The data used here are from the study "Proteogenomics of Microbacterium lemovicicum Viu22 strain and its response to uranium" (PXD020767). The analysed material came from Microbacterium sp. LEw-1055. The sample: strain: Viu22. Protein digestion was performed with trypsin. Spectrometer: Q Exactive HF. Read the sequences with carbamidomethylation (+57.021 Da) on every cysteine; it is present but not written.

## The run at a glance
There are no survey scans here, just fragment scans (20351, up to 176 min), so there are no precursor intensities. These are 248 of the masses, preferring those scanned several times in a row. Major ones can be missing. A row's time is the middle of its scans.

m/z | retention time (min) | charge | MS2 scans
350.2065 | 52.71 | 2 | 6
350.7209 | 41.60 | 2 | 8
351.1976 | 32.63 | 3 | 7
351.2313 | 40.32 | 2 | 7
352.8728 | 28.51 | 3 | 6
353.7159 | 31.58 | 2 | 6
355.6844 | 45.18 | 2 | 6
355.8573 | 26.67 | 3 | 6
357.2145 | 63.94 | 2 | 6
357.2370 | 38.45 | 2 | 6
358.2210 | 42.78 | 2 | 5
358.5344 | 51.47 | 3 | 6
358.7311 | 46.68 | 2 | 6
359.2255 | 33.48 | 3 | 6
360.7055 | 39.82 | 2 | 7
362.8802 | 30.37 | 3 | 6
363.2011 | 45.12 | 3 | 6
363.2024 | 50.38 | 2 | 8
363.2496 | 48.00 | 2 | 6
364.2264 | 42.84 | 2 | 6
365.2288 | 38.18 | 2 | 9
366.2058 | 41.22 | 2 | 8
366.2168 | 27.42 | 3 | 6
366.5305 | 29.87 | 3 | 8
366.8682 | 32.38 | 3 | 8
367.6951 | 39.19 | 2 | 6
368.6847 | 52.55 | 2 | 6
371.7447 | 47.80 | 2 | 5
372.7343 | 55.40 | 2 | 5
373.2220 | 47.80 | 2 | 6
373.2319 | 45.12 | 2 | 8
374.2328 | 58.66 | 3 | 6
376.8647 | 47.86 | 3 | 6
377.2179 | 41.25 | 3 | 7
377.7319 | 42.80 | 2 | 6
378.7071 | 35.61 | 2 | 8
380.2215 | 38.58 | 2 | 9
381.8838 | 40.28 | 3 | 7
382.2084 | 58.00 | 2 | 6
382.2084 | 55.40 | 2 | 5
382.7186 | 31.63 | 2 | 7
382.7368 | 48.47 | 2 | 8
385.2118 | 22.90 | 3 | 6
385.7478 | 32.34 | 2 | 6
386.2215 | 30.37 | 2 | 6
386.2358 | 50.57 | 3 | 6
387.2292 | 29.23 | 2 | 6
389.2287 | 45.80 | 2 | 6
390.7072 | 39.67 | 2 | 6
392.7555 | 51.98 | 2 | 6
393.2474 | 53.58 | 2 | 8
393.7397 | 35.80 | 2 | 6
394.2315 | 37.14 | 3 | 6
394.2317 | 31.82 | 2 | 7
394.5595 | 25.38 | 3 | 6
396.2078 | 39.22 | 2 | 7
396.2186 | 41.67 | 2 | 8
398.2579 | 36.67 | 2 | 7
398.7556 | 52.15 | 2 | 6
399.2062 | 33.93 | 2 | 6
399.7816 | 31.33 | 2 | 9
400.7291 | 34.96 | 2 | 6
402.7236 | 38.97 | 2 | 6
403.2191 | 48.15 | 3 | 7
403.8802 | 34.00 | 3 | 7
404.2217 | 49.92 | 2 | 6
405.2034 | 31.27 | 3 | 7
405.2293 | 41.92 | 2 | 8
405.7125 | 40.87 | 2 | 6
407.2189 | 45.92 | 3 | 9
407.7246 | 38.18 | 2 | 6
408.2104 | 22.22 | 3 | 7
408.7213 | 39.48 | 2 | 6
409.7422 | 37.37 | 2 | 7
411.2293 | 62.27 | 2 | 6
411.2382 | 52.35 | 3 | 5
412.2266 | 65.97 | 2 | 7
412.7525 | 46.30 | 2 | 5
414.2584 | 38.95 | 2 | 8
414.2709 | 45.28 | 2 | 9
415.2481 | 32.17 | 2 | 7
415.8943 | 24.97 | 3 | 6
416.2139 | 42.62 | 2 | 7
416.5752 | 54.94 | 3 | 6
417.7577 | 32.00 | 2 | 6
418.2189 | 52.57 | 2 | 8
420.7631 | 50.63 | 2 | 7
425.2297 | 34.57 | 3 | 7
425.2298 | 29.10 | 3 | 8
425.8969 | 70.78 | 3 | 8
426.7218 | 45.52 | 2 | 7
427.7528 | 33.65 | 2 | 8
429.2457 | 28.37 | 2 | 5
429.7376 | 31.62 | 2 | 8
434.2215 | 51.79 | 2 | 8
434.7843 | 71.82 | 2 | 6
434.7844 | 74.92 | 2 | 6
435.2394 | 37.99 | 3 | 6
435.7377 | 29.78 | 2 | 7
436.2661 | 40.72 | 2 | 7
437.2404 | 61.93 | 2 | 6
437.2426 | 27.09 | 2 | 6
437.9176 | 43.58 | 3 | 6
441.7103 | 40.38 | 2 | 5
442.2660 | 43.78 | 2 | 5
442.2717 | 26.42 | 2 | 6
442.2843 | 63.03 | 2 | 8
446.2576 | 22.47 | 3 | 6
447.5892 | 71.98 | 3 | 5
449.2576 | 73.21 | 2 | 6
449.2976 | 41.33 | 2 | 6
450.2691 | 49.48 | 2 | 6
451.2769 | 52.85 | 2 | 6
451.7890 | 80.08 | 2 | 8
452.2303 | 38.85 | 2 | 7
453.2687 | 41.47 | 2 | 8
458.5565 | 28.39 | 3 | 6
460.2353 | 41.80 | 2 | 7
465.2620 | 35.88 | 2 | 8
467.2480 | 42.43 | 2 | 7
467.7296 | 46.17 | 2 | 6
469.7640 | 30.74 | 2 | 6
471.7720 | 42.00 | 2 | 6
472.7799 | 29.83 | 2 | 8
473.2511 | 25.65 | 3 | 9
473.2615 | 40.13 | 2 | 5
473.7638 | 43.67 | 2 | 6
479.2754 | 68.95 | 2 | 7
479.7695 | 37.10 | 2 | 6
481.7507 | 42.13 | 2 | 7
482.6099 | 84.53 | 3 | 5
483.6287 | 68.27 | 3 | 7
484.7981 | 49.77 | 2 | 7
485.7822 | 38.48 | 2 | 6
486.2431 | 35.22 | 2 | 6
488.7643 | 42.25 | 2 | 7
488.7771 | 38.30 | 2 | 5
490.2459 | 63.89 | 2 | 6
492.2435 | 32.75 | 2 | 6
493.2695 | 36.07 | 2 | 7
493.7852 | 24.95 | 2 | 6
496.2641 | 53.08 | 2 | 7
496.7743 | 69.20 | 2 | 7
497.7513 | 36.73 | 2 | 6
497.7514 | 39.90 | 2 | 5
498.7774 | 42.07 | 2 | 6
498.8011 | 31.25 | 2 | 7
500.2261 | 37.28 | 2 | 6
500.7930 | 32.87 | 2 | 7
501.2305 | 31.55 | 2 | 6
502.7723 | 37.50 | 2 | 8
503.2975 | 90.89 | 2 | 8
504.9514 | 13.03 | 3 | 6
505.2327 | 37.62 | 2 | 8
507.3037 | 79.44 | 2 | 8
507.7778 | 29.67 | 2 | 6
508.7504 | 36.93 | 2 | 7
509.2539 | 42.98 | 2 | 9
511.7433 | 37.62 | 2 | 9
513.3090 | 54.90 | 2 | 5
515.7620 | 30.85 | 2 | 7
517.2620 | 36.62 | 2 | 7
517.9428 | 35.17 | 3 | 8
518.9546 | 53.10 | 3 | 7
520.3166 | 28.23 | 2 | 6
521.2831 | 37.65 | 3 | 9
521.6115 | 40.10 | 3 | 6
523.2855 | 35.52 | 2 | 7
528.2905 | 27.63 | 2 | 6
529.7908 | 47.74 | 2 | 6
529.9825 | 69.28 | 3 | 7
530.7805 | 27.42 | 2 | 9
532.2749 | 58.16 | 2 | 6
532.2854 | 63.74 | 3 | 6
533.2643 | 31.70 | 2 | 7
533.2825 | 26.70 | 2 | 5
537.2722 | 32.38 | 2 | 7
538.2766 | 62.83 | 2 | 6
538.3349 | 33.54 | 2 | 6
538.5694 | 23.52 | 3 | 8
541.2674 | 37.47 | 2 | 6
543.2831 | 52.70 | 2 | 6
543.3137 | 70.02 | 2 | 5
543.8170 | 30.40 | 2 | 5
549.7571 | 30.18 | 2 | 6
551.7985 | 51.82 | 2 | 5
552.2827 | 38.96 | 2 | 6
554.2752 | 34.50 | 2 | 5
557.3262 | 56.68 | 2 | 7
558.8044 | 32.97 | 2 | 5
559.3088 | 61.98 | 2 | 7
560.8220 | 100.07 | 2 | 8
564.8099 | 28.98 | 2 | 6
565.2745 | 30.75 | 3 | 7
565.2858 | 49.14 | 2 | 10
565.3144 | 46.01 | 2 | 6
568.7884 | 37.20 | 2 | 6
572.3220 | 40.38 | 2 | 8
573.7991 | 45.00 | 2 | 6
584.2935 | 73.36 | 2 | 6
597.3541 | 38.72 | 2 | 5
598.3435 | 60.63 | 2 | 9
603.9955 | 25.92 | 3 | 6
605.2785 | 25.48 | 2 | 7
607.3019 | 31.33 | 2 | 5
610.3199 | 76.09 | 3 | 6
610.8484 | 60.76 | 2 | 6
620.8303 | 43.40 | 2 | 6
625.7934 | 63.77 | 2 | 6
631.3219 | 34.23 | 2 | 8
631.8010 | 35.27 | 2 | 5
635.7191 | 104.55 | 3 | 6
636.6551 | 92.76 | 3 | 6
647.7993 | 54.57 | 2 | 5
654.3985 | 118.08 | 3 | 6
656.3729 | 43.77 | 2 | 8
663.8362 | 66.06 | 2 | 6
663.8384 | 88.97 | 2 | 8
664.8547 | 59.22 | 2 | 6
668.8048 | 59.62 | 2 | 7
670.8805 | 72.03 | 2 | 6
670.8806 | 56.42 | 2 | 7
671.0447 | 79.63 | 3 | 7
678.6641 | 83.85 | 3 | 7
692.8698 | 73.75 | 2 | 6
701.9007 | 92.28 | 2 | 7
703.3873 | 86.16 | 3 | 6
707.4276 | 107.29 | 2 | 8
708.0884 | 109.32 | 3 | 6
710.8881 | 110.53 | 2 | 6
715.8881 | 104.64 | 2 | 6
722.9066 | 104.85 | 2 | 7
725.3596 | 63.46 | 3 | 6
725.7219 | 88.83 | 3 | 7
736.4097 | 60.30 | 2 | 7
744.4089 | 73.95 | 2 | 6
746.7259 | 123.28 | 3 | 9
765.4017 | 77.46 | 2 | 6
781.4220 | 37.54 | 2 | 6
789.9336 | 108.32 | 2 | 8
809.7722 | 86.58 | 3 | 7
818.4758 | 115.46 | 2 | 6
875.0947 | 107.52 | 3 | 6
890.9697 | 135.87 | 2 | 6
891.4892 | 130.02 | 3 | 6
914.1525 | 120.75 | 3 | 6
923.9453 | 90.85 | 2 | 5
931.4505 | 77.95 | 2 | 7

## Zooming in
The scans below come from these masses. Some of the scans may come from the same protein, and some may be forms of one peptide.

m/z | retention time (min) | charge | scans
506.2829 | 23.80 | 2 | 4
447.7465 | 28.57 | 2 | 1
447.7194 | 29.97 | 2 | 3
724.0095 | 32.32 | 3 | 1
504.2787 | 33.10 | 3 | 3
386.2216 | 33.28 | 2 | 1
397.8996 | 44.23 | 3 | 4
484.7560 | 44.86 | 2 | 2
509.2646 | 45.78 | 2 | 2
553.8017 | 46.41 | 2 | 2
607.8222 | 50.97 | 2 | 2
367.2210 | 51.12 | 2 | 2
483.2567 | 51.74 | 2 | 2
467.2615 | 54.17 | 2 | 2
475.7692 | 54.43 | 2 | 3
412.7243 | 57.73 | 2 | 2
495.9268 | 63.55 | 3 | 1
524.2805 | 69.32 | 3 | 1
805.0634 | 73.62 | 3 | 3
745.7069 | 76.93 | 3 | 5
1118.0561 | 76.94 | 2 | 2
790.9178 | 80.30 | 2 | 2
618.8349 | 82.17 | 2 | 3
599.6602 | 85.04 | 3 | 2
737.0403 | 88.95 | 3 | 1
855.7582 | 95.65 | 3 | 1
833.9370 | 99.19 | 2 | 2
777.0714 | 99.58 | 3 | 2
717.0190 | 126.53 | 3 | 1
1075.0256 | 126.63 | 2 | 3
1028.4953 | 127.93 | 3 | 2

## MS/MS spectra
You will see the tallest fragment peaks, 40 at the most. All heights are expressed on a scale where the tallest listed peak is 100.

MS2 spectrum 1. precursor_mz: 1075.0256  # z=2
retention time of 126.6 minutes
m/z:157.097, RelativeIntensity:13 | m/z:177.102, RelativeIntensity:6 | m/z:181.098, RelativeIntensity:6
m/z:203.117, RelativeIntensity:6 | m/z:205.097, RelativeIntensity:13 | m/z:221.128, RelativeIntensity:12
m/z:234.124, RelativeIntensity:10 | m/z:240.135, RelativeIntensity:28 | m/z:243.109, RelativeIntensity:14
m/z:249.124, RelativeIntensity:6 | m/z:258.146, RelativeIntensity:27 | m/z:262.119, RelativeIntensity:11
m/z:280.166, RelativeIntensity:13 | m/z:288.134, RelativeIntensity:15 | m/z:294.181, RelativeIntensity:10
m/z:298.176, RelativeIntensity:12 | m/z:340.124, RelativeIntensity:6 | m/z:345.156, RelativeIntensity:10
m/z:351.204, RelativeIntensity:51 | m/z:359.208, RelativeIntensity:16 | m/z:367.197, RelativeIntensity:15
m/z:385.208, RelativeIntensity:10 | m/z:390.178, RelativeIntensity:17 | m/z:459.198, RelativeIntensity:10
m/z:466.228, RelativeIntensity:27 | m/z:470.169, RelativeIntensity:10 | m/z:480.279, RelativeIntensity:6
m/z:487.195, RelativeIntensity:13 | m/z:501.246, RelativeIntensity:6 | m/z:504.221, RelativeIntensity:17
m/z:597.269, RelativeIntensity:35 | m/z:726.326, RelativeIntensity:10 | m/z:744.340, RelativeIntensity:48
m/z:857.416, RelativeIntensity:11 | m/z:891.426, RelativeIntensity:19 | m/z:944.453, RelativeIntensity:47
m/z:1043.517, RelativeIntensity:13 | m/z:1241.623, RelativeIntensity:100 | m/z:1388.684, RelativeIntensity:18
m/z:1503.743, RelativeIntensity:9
Interpretation: VGTFGGQNFPTVSIFMDGFK (confidence 99%)
Explained peaks:
| m/z | ion |
|---|---|
| 157.097 | b2 |
| 177.102 | FG-CO internal |
| 205.097 | FG internal |
| 221.128 | TF-CO internal |
| 234.124 | NF-CO internal |
| 240.135 | b3-H2O |
| 243.109 | QN internal |
| 249.124 | TF internal |
| 258.146 | b3 |
| 262.119 | NF internal |
| 280.166 | PTV-H2O internal |
| 294.181 | y2 |
| 298.176 | PTV internal |
| 351.204 | y3 |
| 385.208 | PTVS internal |
| 390.178 | QNF internal |
| 466.228 | y4 |
| 501.246 | b6-H2O |
| 597.269 | y5 |
| 726.326 | y6-H2O |
| 744.340 | y6 |
| 857.416 | y7 |
| 944.453 | y8 |
| 1043.517 | y9 |
| 1241.623 | y11 |
| 1388.684 | y12 |

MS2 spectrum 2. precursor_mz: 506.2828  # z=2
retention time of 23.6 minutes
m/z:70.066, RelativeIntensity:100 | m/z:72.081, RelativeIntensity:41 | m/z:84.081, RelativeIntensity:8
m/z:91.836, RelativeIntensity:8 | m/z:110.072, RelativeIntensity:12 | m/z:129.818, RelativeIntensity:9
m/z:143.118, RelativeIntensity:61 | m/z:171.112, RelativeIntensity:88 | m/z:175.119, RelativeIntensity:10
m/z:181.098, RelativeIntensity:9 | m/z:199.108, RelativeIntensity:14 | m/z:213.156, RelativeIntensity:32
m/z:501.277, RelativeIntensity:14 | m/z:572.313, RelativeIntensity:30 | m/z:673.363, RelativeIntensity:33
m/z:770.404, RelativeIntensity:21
Interpretation: AVAPTAGAPTR (confidence 99%)
Explained peaks:
| m/z | ion |
|---|---|
| 70.066 | immonium P |
| 72.081 | immonium V |
| 143.118 | a2 |
| 171.112 | b2 |
| 175.119 | y1 |
| 181.098 | PT-H2O internal |
| 199.108 | PT internal |
| 501.277 | y5 |
| 572.313 | y6 |
| 673.363 | y7 |

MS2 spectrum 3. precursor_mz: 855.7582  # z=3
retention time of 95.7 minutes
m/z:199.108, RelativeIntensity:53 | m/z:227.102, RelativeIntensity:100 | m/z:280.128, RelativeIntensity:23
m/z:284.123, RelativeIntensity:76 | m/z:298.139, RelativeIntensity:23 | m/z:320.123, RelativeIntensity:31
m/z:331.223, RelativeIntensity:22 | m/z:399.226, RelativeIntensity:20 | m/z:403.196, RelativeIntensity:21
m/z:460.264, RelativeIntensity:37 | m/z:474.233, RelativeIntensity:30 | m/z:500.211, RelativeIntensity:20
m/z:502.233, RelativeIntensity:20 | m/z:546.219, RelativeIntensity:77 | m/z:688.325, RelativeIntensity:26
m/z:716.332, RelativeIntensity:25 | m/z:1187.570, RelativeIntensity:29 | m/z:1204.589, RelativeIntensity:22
Interpretation: APEGFDVLASTTATPVAAFGSDERR (confidence 85%); else anything else (confidence 15%)
Explained peaks:
| m/z | ion |
|---|---|
| 280.128 | b3-H2O |
| 284.123 | PEG internal |
| 298.139 | b3 |
| 320.123 | GFD internal |
| 331.223 | y2 |
| 399.226 | DVLA internal |
| 460.264 | y3 |
| 474.233 | a5 |
| 502.233 | b5 |
| 546.219 | PEGFD internal |
| 716.332 | b7 |
| 1187.570 | y11-NH3 |
| 1204.589 | y11 |

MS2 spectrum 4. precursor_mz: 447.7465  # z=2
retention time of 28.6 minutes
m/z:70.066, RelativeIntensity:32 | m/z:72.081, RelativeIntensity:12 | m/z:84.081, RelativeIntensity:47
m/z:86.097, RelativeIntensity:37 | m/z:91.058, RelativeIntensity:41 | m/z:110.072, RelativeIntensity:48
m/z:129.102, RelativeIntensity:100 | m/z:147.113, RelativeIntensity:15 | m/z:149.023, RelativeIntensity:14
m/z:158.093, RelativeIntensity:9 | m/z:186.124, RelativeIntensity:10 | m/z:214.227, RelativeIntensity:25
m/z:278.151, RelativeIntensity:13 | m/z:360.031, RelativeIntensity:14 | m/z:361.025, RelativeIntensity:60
Interpretation: GKGFAGVMK (confidence 80%); else anything else (confidence 20%)
Explained peaks:
| m/z | ion |
|---|---|
| 72.081 | immonium V |
| 84.081 | immonium K-NH3 |
| 129.102 | y1-H2O |
| 147.113 | y1 |
| 186.124 | b2 |
| 278.151 | y2 |

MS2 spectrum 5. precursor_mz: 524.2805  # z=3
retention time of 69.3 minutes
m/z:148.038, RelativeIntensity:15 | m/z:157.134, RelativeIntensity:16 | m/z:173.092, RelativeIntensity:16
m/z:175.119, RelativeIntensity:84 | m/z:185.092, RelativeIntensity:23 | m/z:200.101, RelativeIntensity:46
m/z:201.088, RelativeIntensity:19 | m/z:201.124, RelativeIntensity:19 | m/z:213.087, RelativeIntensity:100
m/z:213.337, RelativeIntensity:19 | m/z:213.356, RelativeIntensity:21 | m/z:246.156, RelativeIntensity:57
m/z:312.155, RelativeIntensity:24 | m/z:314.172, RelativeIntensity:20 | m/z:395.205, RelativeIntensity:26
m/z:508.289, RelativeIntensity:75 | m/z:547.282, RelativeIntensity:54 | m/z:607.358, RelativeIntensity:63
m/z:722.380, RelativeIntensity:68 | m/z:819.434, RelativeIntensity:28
Interpretation: unknown

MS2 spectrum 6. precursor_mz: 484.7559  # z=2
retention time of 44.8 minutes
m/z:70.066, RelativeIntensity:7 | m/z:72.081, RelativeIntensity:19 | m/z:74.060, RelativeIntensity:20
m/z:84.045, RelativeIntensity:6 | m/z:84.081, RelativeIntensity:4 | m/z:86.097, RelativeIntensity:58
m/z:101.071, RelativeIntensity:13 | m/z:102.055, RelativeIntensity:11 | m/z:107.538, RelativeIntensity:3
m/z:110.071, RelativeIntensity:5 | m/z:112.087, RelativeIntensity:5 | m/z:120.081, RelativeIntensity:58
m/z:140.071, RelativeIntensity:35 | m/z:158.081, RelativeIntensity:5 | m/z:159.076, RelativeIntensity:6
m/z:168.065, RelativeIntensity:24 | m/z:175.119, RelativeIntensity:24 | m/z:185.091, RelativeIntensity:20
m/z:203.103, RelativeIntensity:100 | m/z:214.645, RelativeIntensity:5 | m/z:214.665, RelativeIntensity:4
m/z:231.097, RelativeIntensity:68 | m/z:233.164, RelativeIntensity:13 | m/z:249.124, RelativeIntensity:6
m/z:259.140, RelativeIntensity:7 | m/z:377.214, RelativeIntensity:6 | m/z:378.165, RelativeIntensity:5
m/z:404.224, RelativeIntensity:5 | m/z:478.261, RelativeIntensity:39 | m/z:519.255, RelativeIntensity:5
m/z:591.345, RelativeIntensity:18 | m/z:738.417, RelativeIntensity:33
Interpretation: TEFLTTTR (confidence 99%)
Explained peaks:
| m/z | ion |
|---|---|
| 74.060 | a1 |
| 84.045 | immonium E-H2O |
| 86.097 | immonium L/I |
| 102.055 | immonium E |
| 112.087 | immonium R-NH3 |
| 120.081 | immonium F |
| 175.119 | y1 |
| 203.103 | a2 |
| 231.097 | b2 |
| 259.140 | y2-NH3 |
| 377.214 | y3 |
| 378.165 | b3 |
| 478.261 | y4 |
| 591.345 | y5 |
| 738.417 | y6 |

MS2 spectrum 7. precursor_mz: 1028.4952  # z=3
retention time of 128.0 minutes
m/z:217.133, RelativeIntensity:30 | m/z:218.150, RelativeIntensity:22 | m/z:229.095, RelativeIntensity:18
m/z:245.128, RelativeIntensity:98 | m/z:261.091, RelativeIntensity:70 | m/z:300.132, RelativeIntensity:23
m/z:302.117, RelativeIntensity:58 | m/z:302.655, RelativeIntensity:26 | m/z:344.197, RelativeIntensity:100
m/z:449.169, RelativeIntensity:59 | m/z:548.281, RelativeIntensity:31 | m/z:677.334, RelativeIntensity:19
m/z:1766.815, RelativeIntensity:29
Interpretation: TSMELGGNAPFVIFDDADLDKAVEGAMAAK (confidence 60%); else anything else (confidence 40%)
Explained peaks:
| m/z | ion |
|---|---|
| 218.150 | y2 |
| 300.132 | GGNA internal |
| 302.117 | b3-H2O |
| 344.197 | PFV internal |
| 449.169 | b4 |
| 548.281 | y6 |
| 677.334 | y7 |
| 1766.815 | y17 |

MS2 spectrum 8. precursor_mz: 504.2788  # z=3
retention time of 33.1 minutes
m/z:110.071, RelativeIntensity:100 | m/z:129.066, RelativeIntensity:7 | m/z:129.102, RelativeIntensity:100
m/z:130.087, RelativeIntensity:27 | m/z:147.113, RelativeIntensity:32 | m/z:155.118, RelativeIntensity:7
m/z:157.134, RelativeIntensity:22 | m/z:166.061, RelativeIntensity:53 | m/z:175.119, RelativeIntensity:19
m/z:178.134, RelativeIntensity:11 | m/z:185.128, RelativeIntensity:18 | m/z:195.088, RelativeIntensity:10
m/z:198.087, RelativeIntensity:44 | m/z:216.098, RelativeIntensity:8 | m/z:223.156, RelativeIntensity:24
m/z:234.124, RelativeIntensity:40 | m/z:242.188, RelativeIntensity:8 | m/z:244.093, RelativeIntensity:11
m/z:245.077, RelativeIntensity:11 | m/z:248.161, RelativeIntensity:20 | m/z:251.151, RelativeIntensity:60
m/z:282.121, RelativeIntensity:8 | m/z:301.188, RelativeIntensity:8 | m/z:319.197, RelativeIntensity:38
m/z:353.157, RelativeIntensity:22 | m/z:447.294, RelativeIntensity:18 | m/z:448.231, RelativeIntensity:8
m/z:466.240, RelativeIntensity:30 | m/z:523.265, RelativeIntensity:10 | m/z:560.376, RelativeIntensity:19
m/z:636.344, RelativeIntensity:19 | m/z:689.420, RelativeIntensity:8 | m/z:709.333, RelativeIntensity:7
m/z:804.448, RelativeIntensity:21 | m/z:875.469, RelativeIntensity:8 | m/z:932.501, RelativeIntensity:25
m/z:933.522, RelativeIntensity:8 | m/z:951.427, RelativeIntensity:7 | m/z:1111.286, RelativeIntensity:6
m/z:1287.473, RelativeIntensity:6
Interpretation: IHGSALGADELKATK (confidence 99%)
Explained peaks:
| m/z | ion |
|---|---|
| 110.071 | immonium H |
| 129.066 | GA internal |
| 129.102 | y1-H2O |
| 130.087 | y1-NH3 |
| 147.113 | y1 |
| 157.134 | AL-CO internal |
| 185.128 | AL internal |
| 195.088 | HG internal |
| 198.087 | GSA-H2O internal |
| 216.098 | GSA internal |
| 223.156 | a2 |
| 242.188 | LK internal |
| 244.093 | GAD internal |
| 245.077 | DE internal |
| 248.161 | y2 |
| 251.151 | b2 |
| 282.121 | HGS internal |
| 301.188 | y3-H2O |
| 319.197 | y3 |
| 353.157 | HGSA internal |
| 447.294 | y4 |
| 448.231 | b5-H2O |
| 466.240 | b5 |
| 560.376 | y5 |
| 636.344 | b7 |
| 689.420 | y6 |
| 804.448 | y7 |
| 875.469 | y8 |
| 932.501 | y9 |

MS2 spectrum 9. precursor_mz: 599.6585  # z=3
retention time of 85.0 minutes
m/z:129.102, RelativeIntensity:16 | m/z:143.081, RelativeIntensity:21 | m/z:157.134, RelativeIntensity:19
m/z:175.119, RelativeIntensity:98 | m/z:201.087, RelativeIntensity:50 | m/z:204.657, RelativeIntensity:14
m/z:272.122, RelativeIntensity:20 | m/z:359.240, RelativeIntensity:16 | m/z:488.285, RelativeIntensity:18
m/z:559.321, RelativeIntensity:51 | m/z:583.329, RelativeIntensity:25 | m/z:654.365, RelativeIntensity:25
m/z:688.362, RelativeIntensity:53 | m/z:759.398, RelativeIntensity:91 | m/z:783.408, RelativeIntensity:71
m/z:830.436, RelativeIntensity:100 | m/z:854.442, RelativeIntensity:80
Interpretation: LRGNAAAEAIAAEAEALR (confidence 99%)
Explained peaks:
| m/z | ion |
|---|---|
| 143.081 | AA internal |
| 175.119 | y1 |
| 201.087 | AE internal |
| 272.122 | AAE internal |
| 359.240 | y3 |
| 488.285 | y4 |
| 559.321 | y5 |
| 583.329 | b6 |
| 654.365 | b7 |
| 688.362 | y6 |
| 759.398 | y7 |
| 783.408 | b8 |
| 830.436 | y8 |
| 854.442 | b9 |

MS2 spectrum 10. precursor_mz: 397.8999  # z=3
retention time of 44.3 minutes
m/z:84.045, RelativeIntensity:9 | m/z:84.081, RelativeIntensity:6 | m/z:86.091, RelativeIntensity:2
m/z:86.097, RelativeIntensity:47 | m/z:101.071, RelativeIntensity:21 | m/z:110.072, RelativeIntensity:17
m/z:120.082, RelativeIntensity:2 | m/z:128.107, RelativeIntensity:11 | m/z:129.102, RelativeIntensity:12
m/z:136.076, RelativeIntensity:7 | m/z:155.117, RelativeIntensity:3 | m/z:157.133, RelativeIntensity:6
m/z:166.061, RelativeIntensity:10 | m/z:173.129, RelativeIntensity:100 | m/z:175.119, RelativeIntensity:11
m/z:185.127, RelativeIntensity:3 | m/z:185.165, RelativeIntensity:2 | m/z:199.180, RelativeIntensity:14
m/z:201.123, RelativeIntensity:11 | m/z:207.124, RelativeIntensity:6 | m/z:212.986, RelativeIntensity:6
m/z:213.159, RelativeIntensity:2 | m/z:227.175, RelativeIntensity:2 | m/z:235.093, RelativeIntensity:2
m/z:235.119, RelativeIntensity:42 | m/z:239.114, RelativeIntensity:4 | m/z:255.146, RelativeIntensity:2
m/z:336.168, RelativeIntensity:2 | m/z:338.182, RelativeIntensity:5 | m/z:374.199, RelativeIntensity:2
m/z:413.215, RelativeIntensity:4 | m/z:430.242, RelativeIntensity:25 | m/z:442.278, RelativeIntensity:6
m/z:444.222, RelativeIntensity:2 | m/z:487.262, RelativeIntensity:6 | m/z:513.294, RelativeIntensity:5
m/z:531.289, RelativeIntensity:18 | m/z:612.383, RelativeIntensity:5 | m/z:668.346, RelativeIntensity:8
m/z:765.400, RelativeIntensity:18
Interpretation: TVLLPHTPGTR (confidence 99%)
Explained peaks:
| m/z | ion |
|---|---|
| 86.097 | immonium L/I |
| 110.072 | immonium H |
| 173.129 | a2 |
| 175.119 | y1 |
| 185.165 | VL-CO internal |
| 199.180 | LL-CO internal |
| 201.123 | b2 |
| 207.124 | PH-CO internal |
| 213.159 | VL internal |
| 227.175 | LL internal |
| 235.119 | PH internal |
| 239.114 | HT internal |
| 336.168 | PHT internal |
| 374.199 | y7-H2O²⁺ |
| 413.215 | y4-NH3 |
| 430.242 | y4 |
| 531.289 | y5 |
| 668.346 | y6 |
| 765.400 | y7 |

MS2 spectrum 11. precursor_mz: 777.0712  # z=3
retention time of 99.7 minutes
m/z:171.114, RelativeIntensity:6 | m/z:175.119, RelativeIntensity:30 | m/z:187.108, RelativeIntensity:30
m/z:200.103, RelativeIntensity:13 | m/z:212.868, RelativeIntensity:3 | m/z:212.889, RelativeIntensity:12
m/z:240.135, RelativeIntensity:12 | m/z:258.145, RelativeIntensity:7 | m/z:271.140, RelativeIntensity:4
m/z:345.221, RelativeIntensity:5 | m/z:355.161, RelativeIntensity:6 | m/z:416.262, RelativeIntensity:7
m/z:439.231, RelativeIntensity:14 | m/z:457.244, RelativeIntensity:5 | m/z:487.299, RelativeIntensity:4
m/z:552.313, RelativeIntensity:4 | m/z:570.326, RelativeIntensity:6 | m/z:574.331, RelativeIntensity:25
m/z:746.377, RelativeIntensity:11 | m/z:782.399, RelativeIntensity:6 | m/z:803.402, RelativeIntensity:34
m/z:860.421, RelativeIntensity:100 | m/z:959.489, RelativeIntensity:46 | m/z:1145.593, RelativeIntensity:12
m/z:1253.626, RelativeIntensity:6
Interpretation: SVAQALTEVDGLSVVGGGDSAAAVR (confidence 99%)
Explained peaks:
| m/z | ion |
|---|---|
| 171.114 | VA internal |
| 175.119 | y1 |
| 187.108 | b2 |
| 200.103 | AQ internal |
| 240.135 | b3-H2O |
| 258.145 | b3 |
| 271.140 | AQA internal |
| 345.221 | y3 |
| 416.262 | y4 |
| 439.231 | b5-H2O |
| 457.244 | b5 |
| 487.299 | y5 |
| 552.313 | b6-H2O |
| 570.326 | b6 |
| 574.331 | y6 |
| 746.377 | y8 |
| 782.399 | b8-H2O |
| 803.402 | y9 |
| 860.421 | y10 |
| 959.489 | y11 |
| 1145.593 | y13 |

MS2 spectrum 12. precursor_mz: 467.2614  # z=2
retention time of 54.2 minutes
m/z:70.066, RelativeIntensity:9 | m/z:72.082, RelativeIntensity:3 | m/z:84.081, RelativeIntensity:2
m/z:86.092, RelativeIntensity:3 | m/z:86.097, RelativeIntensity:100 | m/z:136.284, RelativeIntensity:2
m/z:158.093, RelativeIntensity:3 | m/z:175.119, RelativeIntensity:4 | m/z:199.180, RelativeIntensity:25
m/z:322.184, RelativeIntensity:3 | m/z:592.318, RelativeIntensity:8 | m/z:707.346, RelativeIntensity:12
Interpretation: IIDAAQFR (confidence 90%); else ILDAAQFR (confidence 10%)
Explained peaks under the best match:
| m/z | ion |
|---|---|
| 86.097 | immonium L/I |
| 158.093 | y1-NH3 |
| 175.119 | y1 |
| 199.180 | a2 |
| 322.184 | y2 |
| 592.318 | y5 |
| 707.346 | y6 |

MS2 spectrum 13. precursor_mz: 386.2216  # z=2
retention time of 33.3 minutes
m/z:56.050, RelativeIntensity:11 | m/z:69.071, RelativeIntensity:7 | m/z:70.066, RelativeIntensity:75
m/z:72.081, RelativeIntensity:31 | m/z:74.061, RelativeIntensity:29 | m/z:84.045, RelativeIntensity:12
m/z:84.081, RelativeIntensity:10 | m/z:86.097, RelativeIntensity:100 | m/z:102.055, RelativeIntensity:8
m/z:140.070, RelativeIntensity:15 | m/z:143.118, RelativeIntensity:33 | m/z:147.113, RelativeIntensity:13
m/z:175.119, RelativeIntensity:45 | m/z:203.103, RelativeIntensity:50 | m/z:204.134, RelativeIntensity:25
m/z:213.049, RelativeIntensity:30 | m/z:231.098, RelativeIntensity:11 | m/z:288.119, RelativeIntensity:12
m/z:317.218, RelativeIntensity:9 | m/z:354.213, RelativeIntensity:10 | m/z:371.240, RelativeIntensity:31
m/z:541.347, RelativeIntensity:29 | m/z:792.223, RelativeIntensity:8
Interpretation: TEGLPVR (confidence 95%)
Explained peaks:
| m/z | ion |
|---|---|
| 70.066 | immonium P |
| 72.081 | immonium V |
| 74.061 | a1 |
| 84.045 | immonium E-H2O |
| 86.097 | immonium L/I |
| 102.055 | immonium E |
| 175.119 | y1 |
| 203.103 | a2 |
| 231.098 | b2 |
| 288.119 | b3 |
| 354.213 | y3-NH3 |
| 371.240 | y3 |
| 541.347 | y5 |

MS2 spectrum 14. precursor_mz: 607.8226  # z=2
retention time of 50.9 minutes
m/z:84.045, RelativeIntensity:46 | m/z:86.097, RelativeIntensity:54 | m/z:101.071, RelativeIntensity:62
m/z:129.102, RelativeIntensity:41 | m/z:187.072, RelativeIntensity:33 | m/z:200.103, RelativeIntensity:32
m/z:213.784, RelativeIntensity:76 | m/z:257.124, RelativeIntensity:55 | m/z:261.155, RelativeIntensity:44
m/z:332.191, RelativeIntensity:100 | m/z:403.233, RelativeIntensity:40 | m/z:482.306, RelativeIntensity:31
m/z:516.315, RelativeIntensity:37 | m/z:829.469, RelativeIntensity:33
Interpretation: EGAQEAILAAGGK (confidence 90%); else EGAQEAIIAAGGK (confidence 10%)
Explained peaks under the best match:
| m/z | ion |
|---|---|
| 84.045 | immonium E-H2O |
| 86.097 | immonium L/I |
| 101.071 | immonium Q |
| 129.102 | y1-H2O |
| 187.072 | b2 |
| 200.103 | AQ internal |
| 257.124 | GAQ internal |
| 261.155 | y3 |
| 332.191 | y4 |
| 403.233 | y5 |
| 516.315 | y6 |
| 829.469 | y9 |

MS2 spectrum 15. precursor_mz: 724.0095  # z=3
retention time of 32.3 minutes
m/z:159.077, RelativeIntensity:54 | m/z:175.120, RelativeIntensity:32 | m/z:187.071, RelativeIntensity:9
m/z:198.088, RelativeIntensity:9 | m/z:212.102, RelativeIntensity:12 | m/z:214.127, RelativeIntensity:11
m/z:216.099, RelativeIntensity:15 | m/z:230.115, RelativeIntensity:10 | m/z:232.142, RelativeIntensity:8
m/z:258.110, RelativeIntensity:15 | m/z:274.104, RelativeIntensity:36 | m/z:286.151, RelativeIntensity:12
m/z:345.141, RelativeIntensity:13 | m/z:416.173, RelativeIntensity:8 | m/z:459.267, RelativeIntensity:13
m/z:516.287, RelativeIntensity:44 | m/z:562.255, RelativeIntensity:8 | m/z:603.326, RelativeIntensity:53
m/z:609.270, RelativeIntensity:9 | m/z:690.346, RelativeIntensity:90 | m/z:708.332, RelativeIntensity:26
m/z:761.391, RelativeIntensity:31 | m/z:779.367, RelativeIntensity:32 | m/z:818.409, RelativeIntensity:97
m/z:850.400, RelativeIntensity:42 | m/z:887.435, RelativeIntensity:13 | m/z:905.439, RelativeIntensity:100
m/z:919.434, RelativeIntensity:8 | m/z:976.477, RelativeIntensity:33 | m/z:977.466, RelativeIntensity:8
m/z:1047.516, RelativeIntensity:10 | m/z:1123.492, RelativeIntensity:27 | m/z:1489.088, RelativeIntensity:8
Interpretation: PETHGSVAASADAASGASSGGVAGR (confidence 99%)
Explained peaks:
| m/z | ion |
|---|---|
| 159.077 | AS internal |
| 175.120 | y1 |
| 187.071 | AD internal |
| 198.088 | ASG-H2O internal |
| 212.102 | AAS-H2O internal |
| 214.127 | y2-H2O |
| 216.099 | ASG internal |
| 230.115 | AAS internal |
| 232.142 | y2 |
| 258.110 | ADA internal |
| 274.104 | SAD internal |
| 286.151 | y3-NH3 |
| 345.141 | ASAD internal |
| 459.267 | y5 |
| 516.287 | y6 |
| 562.255 | b12²⁺ |
| 603.326 | y7 |
| 609.270 | b6 |
| 690.346 | y8 |
| 708.332 | b7 |
| 761.391 | y9 |
| 779.367 | b8 |
| 818.409 | y10 |
| 850.400 | b9 |
| 887.435 | y11-H2O |
| 905.439 | y11 |
| 919.434 | b10-H2O |
| 976.477 | y12 |
| 1047.516 | y13 |
| 1123.492 | b12 |

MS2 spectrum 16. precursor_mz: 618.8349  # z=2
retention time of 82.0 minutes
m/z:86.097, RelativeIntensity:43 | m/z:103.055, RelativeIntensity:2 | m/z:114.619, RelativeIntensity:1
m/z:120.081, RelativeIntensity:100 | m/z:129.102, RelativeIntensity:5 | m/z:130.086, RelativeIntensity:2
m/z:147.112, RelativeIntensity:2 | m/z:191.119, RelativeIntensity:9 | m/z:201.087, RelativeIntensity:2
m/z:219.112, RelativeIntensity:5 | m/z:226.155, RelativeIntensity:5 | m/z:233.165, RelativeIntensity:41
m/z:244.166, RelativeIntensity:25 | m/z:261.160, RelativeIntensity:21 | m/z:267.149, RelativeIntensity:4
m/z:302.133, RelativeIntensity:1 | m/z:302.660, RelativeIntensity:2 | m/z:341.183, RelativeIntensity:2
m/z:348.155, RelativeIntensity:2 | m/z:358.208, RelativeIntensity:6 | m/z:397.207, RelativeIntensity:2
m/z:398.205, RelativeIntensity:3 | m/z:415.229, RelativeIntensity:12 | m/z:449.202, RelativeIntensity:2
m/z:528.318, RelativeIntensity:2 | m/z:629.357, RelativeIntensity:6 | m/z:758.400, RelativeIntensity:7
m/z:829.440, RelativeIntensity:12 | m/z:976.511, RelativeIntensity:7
Interpretation: LFFAETIGNPK (confidence 99%)
Explained peaks:
| m/z | ion |
|---|---|
| 86.097 | immonium L/I |
| 120.081 | immonium F |
| 129.102 | y1-H2O |
| 130.086 | y1-NH3 |
| 147.112 | y1 |
| 191.119 | FA-CO internal |
| 201.087 | AE internal |
| 219.112 | FA internal |
| 226.155 | y2-H2O |
| 233.165 | a2 |
| 244.166 | y2 |
| 261.160 | b2 |
| 302.133 | AET internal |
| 341.183 | y3-NH3 |
| 348.155 | FAE internal |
| 358.208 | y3 |
| 398.205 | y4-NH3 |
| 415.229 | y4 |
| 449.202 | FAET internal |
| 528.318 | y5 |
| 629.357 | y6 |
| 758.400 | y7 |
| 829.440 | y8 |
| 976.511 | y9 |

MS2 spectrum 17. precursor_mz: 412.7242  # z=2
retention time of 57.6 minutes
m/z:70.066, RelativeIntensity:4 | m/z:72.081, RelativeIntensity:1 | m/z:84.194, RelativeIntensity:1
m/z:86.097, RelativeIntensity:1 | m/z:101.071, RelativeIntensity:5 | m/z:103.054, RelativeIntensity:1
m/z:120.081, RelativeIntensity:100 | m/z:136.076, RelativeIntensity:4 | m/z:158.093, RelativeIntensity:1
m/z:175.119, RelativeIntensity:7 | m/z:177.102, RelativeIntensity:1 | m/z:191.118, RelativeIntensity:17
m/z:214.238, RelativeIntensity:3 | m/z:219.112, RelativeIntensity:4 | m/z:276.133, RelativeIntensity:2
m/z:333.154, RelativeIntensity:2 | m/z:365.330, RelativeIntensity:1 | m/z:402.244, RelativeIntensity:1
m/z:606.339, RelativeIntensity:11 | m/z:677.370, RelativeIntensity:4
Interpretation: FAGFQVR (confidence 99%)
Explained peaks:
| m/z | ion |
|---|---|
| 72.081 | immonium V |
| 101.071 | immonium Q |
| 120.081 | immonium F |
| 158.093 | y1-NH3 |
| 175.119 | y1 |
| 191.118 | a2 |
| 219.112 | b2 |
| 276.133 | b3 |
| 333.154 | GFQ internal |
| 402.244 | y3 |
| 606.339 | y5 |
| 677.370 | y6 |

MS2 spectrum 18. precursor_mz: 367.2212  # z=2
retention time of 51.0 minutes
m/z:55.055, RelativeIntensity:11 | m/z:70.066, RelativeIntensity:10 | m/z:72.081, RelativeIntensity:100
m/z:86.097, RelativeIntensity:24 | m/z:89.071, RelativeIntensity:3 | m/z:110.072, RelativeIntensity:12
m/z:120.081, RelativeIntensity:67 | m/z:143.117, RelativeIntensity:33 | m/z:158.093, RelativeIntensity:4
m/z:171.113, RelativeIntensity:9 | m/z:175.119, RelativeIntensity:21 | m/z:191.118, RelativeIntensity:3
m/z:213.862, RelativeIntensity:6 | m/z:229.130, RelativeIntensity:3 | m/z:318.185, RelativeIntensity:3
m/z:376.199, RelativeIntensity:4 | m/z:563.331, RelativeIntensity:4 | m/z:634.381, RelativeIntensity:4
Interpretation: VAGLFAR (confidence 25%); else anything else (confidence 75%)
Explained peaks:
| m/z | ion |
|---|---|
| 72.081 | immonium V |
| 86.097 | immonium L/I |
| 120.081 | immonium F |
| 143.117 | a2 |
| 158.093 | y1-NH3 |
| 171.113 | b2 |
| 175.119 | y1 |
| 229.130 | y2-NH3 |
| 376.199 | y3-NH3 |
| 563.331 | y5 |

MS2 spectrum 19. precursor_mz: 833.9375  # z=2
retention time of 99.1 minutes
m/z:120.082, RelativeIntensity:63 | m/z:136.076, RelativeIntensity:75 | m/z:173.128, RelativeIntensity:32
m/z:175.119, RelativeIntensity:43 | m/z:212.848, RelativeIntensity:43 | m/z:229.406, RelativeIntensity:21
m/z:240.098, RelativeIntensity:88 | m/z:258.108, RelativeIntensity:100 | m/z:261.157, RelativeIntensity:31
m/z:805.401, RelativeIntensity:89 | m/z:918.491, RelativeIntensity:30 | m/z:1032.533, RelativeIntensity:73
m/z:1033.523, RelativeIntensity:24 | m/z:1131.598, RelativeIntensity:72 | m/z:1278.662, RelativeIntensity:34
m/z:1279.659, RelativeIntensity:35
Interpretation: STSIFVNIATTDLER (confidence 90%)
Explained peaks:
| m/z | ion |
|---|---|
| 120.082 | immonium F |
| 175.119 | y1 |
| 258.108 | b3-H2O |
| 261.157 | IF internal |
| 805.401 | y7 |
| 918.491 | y8 |
| 1032.533 | y9 |
| 1131.598 | y10 |
| 1278.662 | y11 |
| 1279.659 | y11 isotope |

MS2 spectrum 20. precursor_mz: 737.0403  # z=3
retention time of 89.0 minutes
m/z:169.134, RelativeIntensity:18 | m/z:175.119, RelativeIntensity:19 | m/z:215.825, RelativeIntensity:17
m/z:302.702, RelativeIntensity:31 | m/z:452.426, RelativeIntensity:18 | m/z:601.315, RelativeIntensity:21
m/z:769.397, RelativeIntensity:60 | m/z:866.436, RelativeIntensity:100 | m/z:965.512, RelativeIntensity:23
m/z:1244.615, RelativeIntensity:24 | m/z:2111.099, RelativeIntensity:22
Interpretation: RFAPEPAFAADAVGTADLYAR (confidence 90%)
Explained peaks:
| m/z | ion |
|---|---|
| 175.119 | y1 |
| 601.315 | b5 |
| 769.397 | b7 |
| 866.436 | y8 |
| 965.512 | y9 |
| 1244.615 | b12 |

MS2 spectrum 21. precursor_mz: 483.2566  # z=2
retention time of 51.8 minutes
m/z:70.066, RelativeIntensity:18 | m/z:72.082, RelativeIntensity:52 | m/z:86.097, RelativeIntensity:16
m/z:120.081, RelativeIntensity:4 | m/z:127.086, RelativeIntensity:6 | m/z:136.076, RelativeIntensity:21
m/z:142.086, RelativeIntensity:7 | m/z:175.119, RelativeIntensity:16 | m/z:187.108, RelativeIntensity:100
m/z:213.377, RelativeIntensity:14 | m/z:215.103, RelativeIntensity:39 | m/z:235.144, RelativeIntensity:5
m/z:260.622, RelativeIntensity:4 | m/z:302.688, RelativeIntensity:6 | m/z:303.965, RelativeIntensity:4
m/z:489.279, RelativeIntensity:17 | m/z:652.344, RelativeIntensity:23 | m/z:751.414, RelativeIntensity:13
Interpretation: DVVYSLNR (confidence 99%)
Explained peaks:
| m/z | ion |
|---|---|
| 72.082 | immonium V |
| 86.097 | immonium L/I |
| 136.076 | immonium Y |
| 175.119 | y1 |
| 187.108 | a2 |
| 215.103 | b2 |
| 489.279 | y4 |
| 652.344 | y5 |
| 751.414 | y6 |

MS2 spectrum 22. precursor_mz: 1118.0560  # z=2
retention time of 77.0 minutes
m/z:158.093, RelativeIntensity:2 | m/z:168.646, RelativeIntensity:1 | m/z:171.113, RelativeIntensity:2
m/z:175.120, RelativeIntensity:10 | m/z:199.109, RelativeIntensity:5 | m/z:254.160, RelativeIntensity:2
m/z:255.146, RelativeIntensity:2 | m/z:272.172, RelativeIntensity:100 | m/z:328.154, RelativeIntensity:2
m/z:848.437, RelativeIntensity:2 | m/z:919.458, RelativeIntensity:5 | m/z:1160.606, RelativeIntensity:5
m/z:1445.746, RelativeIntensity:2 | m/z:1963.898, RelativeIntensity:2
Interpretation: TPEKDGYNAVQIAYGQIDPR (confidence 90%)
Explained peaks:
| m/z | ion |
|---|---|
| 158.093 | y1-NH3 |
| 171.113 | a2 |
| 175.120 | y1 |
| 199.109 | b2 |
| 254.160 | y2-H2O |
| 255.146 | y2-NH3 |
| 272.172 | y2 |
| 328.154 | b3 |
| 848.437 | y7 |
| 919.458 | y8 |
| 1160.606 | y10 |

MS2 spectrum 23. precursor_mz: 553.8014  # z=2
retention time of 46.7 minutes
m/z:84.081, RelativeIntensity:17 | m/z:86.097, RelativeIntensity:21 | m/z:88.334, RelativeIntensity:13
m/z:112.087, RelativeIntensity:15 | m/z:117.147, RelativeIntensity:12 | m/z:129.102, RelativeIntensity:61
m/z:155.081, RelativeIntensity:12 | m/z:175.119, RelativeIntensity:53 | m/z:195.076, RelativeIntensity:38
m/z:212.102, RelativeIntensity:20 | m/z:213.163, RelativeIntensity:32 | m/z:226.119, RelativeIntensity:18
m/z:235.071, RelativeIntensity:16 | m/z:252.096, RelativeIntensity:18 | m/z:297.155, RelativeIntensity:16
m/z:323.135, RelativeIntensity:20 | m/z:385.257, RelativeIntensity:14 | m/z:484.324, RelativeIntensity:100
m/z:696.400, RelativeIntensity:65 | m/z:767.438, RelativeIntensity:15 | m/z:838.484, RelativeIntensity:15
Interpretation: NPGAAPDVPLR (confidence 99%)
Explained peaks:
| m/z | ion |
|---|---|
| 86.097 | immonium L/I |
| 112.087 | immonium R-NH3 |
| 155.081 | PG internal |
| 175.119 | y1 |
| 195.076 | b2-NH3 |
| 212.102 | b2 |
| 226.119 | PGA internal |
| 252.096 | b3-NH3 |
| 297.155 | PGAA internal |
| 323.135 | b4-NH3 |
| 385.257 | y3 |
| 484.324 | y4 |
| 696.400 | y6 |
| 767.438 | y7 |
| 838.484 | y8 |

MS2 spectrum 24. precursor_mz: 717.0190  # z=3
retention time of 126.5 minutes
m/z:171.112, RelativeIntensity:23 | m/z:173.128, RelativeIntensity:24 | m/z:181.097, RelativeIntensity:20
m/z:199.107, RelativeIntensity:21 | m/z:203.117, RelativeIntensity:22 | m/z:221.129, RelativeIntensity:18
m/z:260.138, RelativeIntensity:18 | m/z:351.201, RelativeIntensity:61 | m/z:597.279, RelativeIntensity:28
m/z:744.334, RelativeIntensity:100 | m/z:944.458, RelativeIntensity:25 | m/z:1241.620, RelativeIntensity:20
The same neutral mass as scan 1, at another charge and at about the same time. The peaks in common include that scan's y3, y5, y6, y8 and y11.
Interpretation: VGTFGGQNFPTVSIFMDGFK (confidence 90%)
Explained peaks:
| m/z | ion |
|---|---|
| 171.112 | PT-CO internal |
| 181.097 | PT-H2O internal |
| 199.107 | PT internal |
| 351.201 | y3 |
| 597.279 | y5 |
| 744.334 | y6 |
| 944.458 | y8 |
| 1241.620 | y11 |

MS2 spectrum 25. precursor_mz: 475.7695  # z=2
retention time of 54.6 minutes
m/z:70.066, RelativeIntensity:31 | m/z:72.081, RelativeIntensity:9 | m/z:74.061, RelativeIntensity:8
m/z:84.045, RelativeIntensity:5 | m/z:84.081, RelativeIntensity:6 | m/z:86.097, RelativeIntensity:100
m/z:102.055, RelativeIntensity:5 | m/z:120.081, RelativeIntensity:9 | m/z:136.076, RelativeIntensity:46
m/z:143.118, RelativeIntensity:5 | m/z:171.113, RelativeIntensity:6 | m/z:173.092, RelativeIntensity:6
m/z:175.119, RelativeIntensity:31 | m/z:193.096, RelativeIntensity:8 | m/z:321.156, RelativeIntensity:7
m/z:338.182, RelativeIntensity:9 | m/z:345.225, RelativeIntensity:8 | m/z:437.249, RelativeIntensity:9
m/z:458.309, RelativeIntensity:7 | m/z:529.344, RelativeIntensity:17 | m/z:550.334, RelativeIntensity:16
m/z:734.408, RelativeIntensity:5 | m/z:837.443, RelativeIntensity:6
Interpretation: LGTELVYR (confidence 95%); else IGTEIVYR (confidence 5%)
Explained peaks under the best match:
| m/z | ion |
|---|---|
| 72.081 | immonium V |
| 74.061 | immonium T |
| 84.045 | immonium E-H2O |
| 86.097 | immonium L/I |
| 102.055 | immonium E |
| 136.076 | immonium Y |
| 143.118 | a2 |
| 171.113 | b2 |
| 175.119 | y1 |
| 321.156 | y2-NH3 |
| 338.182 | y2 |
| 437.249 | y3 |
| 550.334 | y4 |
| 837.443 | y7 |

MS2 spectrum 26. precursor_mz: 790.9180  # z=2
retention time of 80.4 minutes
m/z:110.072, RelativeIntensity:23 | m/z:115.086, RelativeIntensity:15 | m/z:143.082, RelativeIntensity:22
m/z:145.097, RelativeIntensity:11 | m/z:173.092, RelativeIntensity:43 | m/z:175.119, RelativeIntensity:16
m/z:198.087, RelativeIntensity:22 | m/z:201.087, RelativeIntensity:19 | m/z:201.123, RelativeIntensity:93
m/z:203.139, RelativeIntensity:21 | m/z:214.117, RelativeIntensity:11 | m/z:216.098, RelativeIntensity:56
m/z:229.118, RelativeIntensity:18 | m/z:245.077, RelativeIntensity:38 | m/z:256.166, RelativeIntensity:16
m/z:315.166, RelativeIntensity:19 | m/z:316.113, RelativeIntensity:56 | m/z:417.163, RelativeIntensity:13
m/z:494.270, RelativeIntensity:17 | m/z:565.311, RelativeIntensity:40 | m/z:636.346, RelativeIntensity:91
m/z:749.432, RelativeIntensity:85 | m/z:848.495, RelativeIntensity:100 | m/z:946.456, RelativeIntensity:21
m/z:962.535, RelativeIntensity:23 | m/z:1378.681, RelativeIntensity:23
Interpretation: AAIATHALVNTAEDLA (confidence 99%)
Explained peaks:
| m/z | ion |
|---|---|
| 110.072 | immonium H |
| 115.086 | a2 |
| 143.082 | b2 |
| 145.097 | AT-CO internal |
| 173.092 | AT internal |
| 198.087 | NT-H2O internal |
| 201.087 | AE internal |
| 201.123 | DL-CO internal |
| 203.139 | y2 |
| 214.117 | VN internal |
| 216.098 | NT internal |
| 229.118 | DL internal |
| 245.077 | ED internal |
| 256.166 | b3 |
| 315.166 | VNT internal |
| 316.113 | AED internal |
| 417.163 | TAED internal |
| 565.311 | b6 |
| 636.346 | b7 |
| 749.432 | b8 |
| 848.495 | b9 |
| 962.535 | b10 |
| 1378.681 | b14 |

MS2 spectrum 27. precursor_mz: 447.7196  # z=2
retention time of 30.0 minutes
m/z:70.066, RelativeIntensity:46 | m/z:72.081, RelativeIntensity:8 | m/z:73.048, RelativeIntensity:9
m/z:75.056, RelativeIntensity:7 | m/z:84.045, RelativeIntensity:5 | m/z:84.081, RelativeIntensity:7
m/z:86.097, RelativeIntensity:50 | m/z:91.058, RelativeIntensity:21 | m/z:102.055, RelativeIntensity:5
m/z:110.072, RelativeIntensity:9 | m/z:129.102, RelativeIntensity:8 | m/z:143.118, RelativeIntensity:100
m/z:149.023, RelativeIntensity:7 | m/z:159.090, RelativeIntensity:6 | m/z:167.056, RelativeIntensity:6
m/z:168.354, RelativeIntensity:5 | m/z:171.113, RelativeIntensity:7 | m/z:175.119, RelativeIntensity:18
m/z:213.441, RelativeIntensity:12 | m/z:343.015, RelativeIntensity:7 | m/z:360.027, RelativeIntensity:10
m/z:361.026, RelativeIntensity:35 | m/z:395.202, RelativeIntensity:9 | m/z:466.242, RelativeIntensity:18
Interpretation: GIEEAGYR (confidence 95%)
Explained peaks:
| m/z | ion |
|---|---|
| 84.045 | immonium E-H2O |
| 86.097 | immonium L/I |
| 102.055 | immonium E |
| 143.118 | a2 |
| 171.113 | b2 |
| 175.119 | y1 |
| 395.202 | y3 |
| 466.242 | y4 |

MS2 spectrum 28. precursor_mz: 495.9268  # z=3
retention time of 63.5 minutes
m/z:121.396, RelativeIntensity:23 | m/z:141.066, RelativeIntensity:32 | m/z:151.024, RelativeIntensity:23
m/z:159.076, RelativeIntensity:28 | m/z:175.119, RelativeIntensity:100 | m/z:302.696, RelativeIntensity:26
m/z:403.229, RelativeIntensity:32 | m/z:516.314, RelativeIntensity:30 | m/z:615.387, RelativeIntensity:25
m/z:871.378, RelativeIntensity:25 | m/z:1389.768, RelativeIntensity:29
Interpretation: ADAEREAQVLLDR (confidence 90%)
Explained peaks:
| m/z | ion |
|---|---|
| 159.076 | a2 |
| 175.119 | y1 |
| 403.229 | y3 |
| 516.314 | y4 |
| 615.387 | y5 |
| 871.378 | b8 |

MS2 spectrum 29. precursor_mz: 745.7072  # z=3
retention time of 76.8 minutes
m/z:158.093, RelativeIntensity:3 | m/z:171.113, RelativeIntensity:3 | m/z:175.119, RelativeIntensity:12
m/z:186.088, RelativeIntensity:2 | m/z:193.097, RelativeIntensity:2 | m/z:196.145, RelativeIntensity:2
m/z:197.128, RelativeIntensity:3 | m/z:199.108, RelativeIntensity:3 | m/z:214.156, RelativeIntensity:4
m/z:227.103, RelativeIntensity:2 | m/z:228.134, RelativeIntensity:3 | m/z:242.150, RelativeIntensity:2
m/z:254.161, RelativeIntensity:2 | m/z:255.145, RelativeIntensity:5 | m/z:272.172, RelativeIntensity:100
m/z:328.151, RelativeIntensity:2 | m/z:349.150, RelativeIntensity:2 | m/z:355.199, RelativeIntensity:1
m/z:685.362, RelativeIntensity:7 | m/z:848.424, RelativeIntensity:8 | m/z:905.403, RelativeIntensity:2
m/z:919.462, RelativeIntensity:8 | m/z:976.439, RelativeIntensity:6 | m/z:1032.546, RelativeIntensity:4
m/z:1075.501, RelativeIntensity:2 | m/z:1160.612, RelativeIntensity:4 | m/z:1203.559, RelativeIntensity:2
Same neutral mass as scan 22, in a different charge state and at about the same time. Shared peaks include scan 22's b2, b3, y1, y2, y7, y8 and y10.
Interpretation: TPEKDGYNAVQIAYGQIDPR (confidence 99%)
Explained peaks:
| m/z | ion |
|---|---|
| 158.093 | y1-NH3 |
| 171.113 | a2 |
| 175.119 | y1 |
| 186.088 | NA internal |
| 199.108 | b2 |
| 214.156 | QI-CO internal |
| 227.103 | PE internal |
| 228.134 | VQ internal |
| 242.150 | QI internal |
| 254.161 | y2-H2O |
| 255.145 | y2-NH3 |
| 272.172 | y2 |
| 328.151 | b3 |
| 349.150 | YNA internal |
| 355.199 | PEK internal |
| 685.362 | y6 |
| 848.424 | y7 |
| 905.403 | b8 |
| 919.462 | y8 |
| 976.439 | b9 |
| 1032.546 | y9 |
| 1075.501 | b10 |
| 1160.612 | y10 |
| 1203.559 | b11 |

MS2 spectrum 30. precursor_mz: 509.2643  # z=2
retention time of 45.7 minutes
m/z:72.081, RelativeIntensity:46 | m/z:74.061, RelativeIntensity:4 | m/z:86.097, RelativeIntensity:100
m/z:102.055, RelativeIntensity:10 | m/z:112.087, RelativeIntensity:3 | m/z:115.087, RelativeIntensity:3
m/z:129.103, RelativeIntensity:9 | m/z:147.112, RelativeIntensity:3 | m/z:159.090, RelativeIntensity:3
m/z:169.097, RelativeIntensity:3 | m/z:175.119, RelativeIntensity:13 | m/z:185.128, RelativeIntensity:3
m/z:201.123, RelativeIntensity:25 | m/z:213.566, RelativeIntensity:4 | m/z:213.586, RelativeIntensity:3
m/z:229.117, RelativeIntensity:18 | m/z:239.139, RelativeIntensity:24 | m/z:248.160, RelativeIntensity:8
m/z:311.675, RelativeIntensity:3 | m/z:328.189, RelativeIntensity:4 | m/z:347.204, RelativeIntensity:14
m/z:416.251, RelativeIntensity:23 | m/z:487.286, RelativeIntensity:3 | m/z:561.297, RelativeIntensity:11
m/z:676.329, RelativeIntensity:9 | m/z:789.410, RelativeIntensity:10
Interpretation: VEIDVDTAR (confidence 99%)
Explained peaks:
| m/z | ion |
|---|---|
| 72.081 | immonium V |
| 74.061 | immonium T |
| 86.097 | immonium L/I |
| 102.055 | immonium E |
| 112.087 | immonium R-NH3 |
| 175.119 | y1 |
| 201.123 | a2 |
| 229.117 | b2 |
| 328.189 | IDV internal |
| 347.204 | y3 |
| 561.297 | y5 |
| 676.329 | y6 |
| 789.410 | y7 |

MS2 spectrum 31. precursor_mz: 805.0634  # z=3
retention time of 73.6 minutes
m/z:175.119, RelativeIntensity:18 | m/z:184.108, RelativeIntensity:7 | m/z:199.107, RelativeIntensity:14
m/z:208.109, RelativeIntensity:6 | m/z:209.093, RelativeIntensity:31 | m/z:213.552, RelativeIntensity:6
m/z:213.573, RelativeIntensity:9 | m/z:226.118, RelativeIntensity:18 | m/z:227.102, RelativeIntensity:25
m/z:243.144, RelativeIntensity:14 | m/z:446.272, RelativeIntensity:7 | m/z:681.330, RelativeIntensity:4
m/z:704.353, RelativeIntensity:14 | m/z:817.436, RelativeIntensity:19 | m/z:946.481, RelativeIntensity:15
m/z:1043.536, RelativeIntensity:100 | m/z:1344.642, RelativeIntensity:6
Interpretation: NKNNLSNHFDSVPELEESLAR (confidence 90%)
Explained peaks:
| m/z | ion |
|---|---|
| 175.119 | y1 |
| 199.107 | PE-CO internal |
| 209.093 | PE-H2O internal |
| 226.118 | b2-NH3 |
| 227.102 | PE internal |
| 243.144 | b2 |
| 446.272 | y4 |
| 704.353 | y6 |
| 817.436 | y7 |
| 946.481 | y8 |
| 1043.536 | y9 |
| 1344.642 | y12 |

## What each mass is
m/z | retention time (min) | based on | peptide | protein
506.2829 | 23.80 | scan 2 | AVAPTAGAPTR | -
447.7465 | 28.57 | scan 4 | GKGFAGVMK (uncertain) | rplC, if the peptide is right
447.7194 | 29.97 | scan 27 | GIEEAGYR | -
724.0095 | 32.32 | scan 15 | PETHGSVAASADAASGASSGGVAGR | -
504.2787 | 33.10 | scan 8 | IHGSALGADELKATK | tktA
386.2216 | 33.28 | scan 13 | TEGLPVR | -
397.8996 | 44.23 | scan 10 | TVLLPHTPGTR | -
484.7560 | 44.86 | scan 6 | TEFLTTTR | -
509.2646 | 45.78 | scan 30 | VEIDVDTAR | -
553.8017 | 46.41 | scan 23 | NPGAAPDVPLR | -
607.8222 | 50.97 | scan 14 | EGAQEAILAAGGK | ligA
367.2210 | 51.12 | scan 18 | VAGLFAR (only a guess) | -
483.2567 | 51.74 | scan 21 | DVVYSLNR | -
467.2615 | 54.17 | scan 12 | IIDAAQFR | ligA
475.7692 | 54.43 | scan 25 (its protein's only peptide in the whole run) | LGTELVYR | Glycosyltransferase (A0AAD3ZZV8) (rests on one peptide)
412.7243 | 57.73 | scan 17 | FAGFQVR | Transcriptional regulator (A0A147FBV9)
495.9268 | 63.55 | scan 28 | ADAEREAQVLLDR | -
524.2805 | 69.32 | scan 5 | unknown | -
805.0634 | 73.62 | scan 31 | NKNNLSNHFDSVPELEESLAR | -
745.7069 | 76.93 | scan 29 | TPEKDGYNAVQIAYGQIDPR | rplC
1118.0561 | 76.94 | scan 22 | TPEKDGYNAVQIAYGQIDPR | rplC
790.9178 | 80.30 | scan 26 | AAIATHALVNTAEDLA | -
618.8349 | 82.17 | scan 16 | LFFAETIGNPK | O-succinylhomoserine sulfhydrylase (A0A4Y3QH44)
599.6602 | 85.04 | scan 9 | LRGNAAAEAIAAEAEALR | -
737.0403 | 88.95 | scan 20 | RFAPEPAFAADAVGTADLYAR | -
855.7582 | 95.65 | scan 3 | APEGFDVLASTTATPVAAFGSDERR | -
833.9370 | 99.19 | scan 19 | STSIFVNIATTDLER | -
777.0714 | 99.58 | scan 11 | SVAQALTEVDGLSVVGGGDSAAAVR | -
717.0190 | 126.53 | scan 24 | VGTFGGQNFPTVSIFMDGFK | -
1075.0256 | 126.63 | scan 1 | VGTFGGQNFPTVSIFMDGFK | -
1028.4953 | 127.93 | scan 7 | TSMELGGNAPFVIFDDADLDKAVEGAMAAK (uncertain) | -

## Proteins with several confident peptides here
- Scans 12 and 14: 2 peptides of DNA ligase (ligA, A0A2T7VMY4, Microbacterium testaceum). These scans cover residues 730-742 and 774-781 of its 806 residues.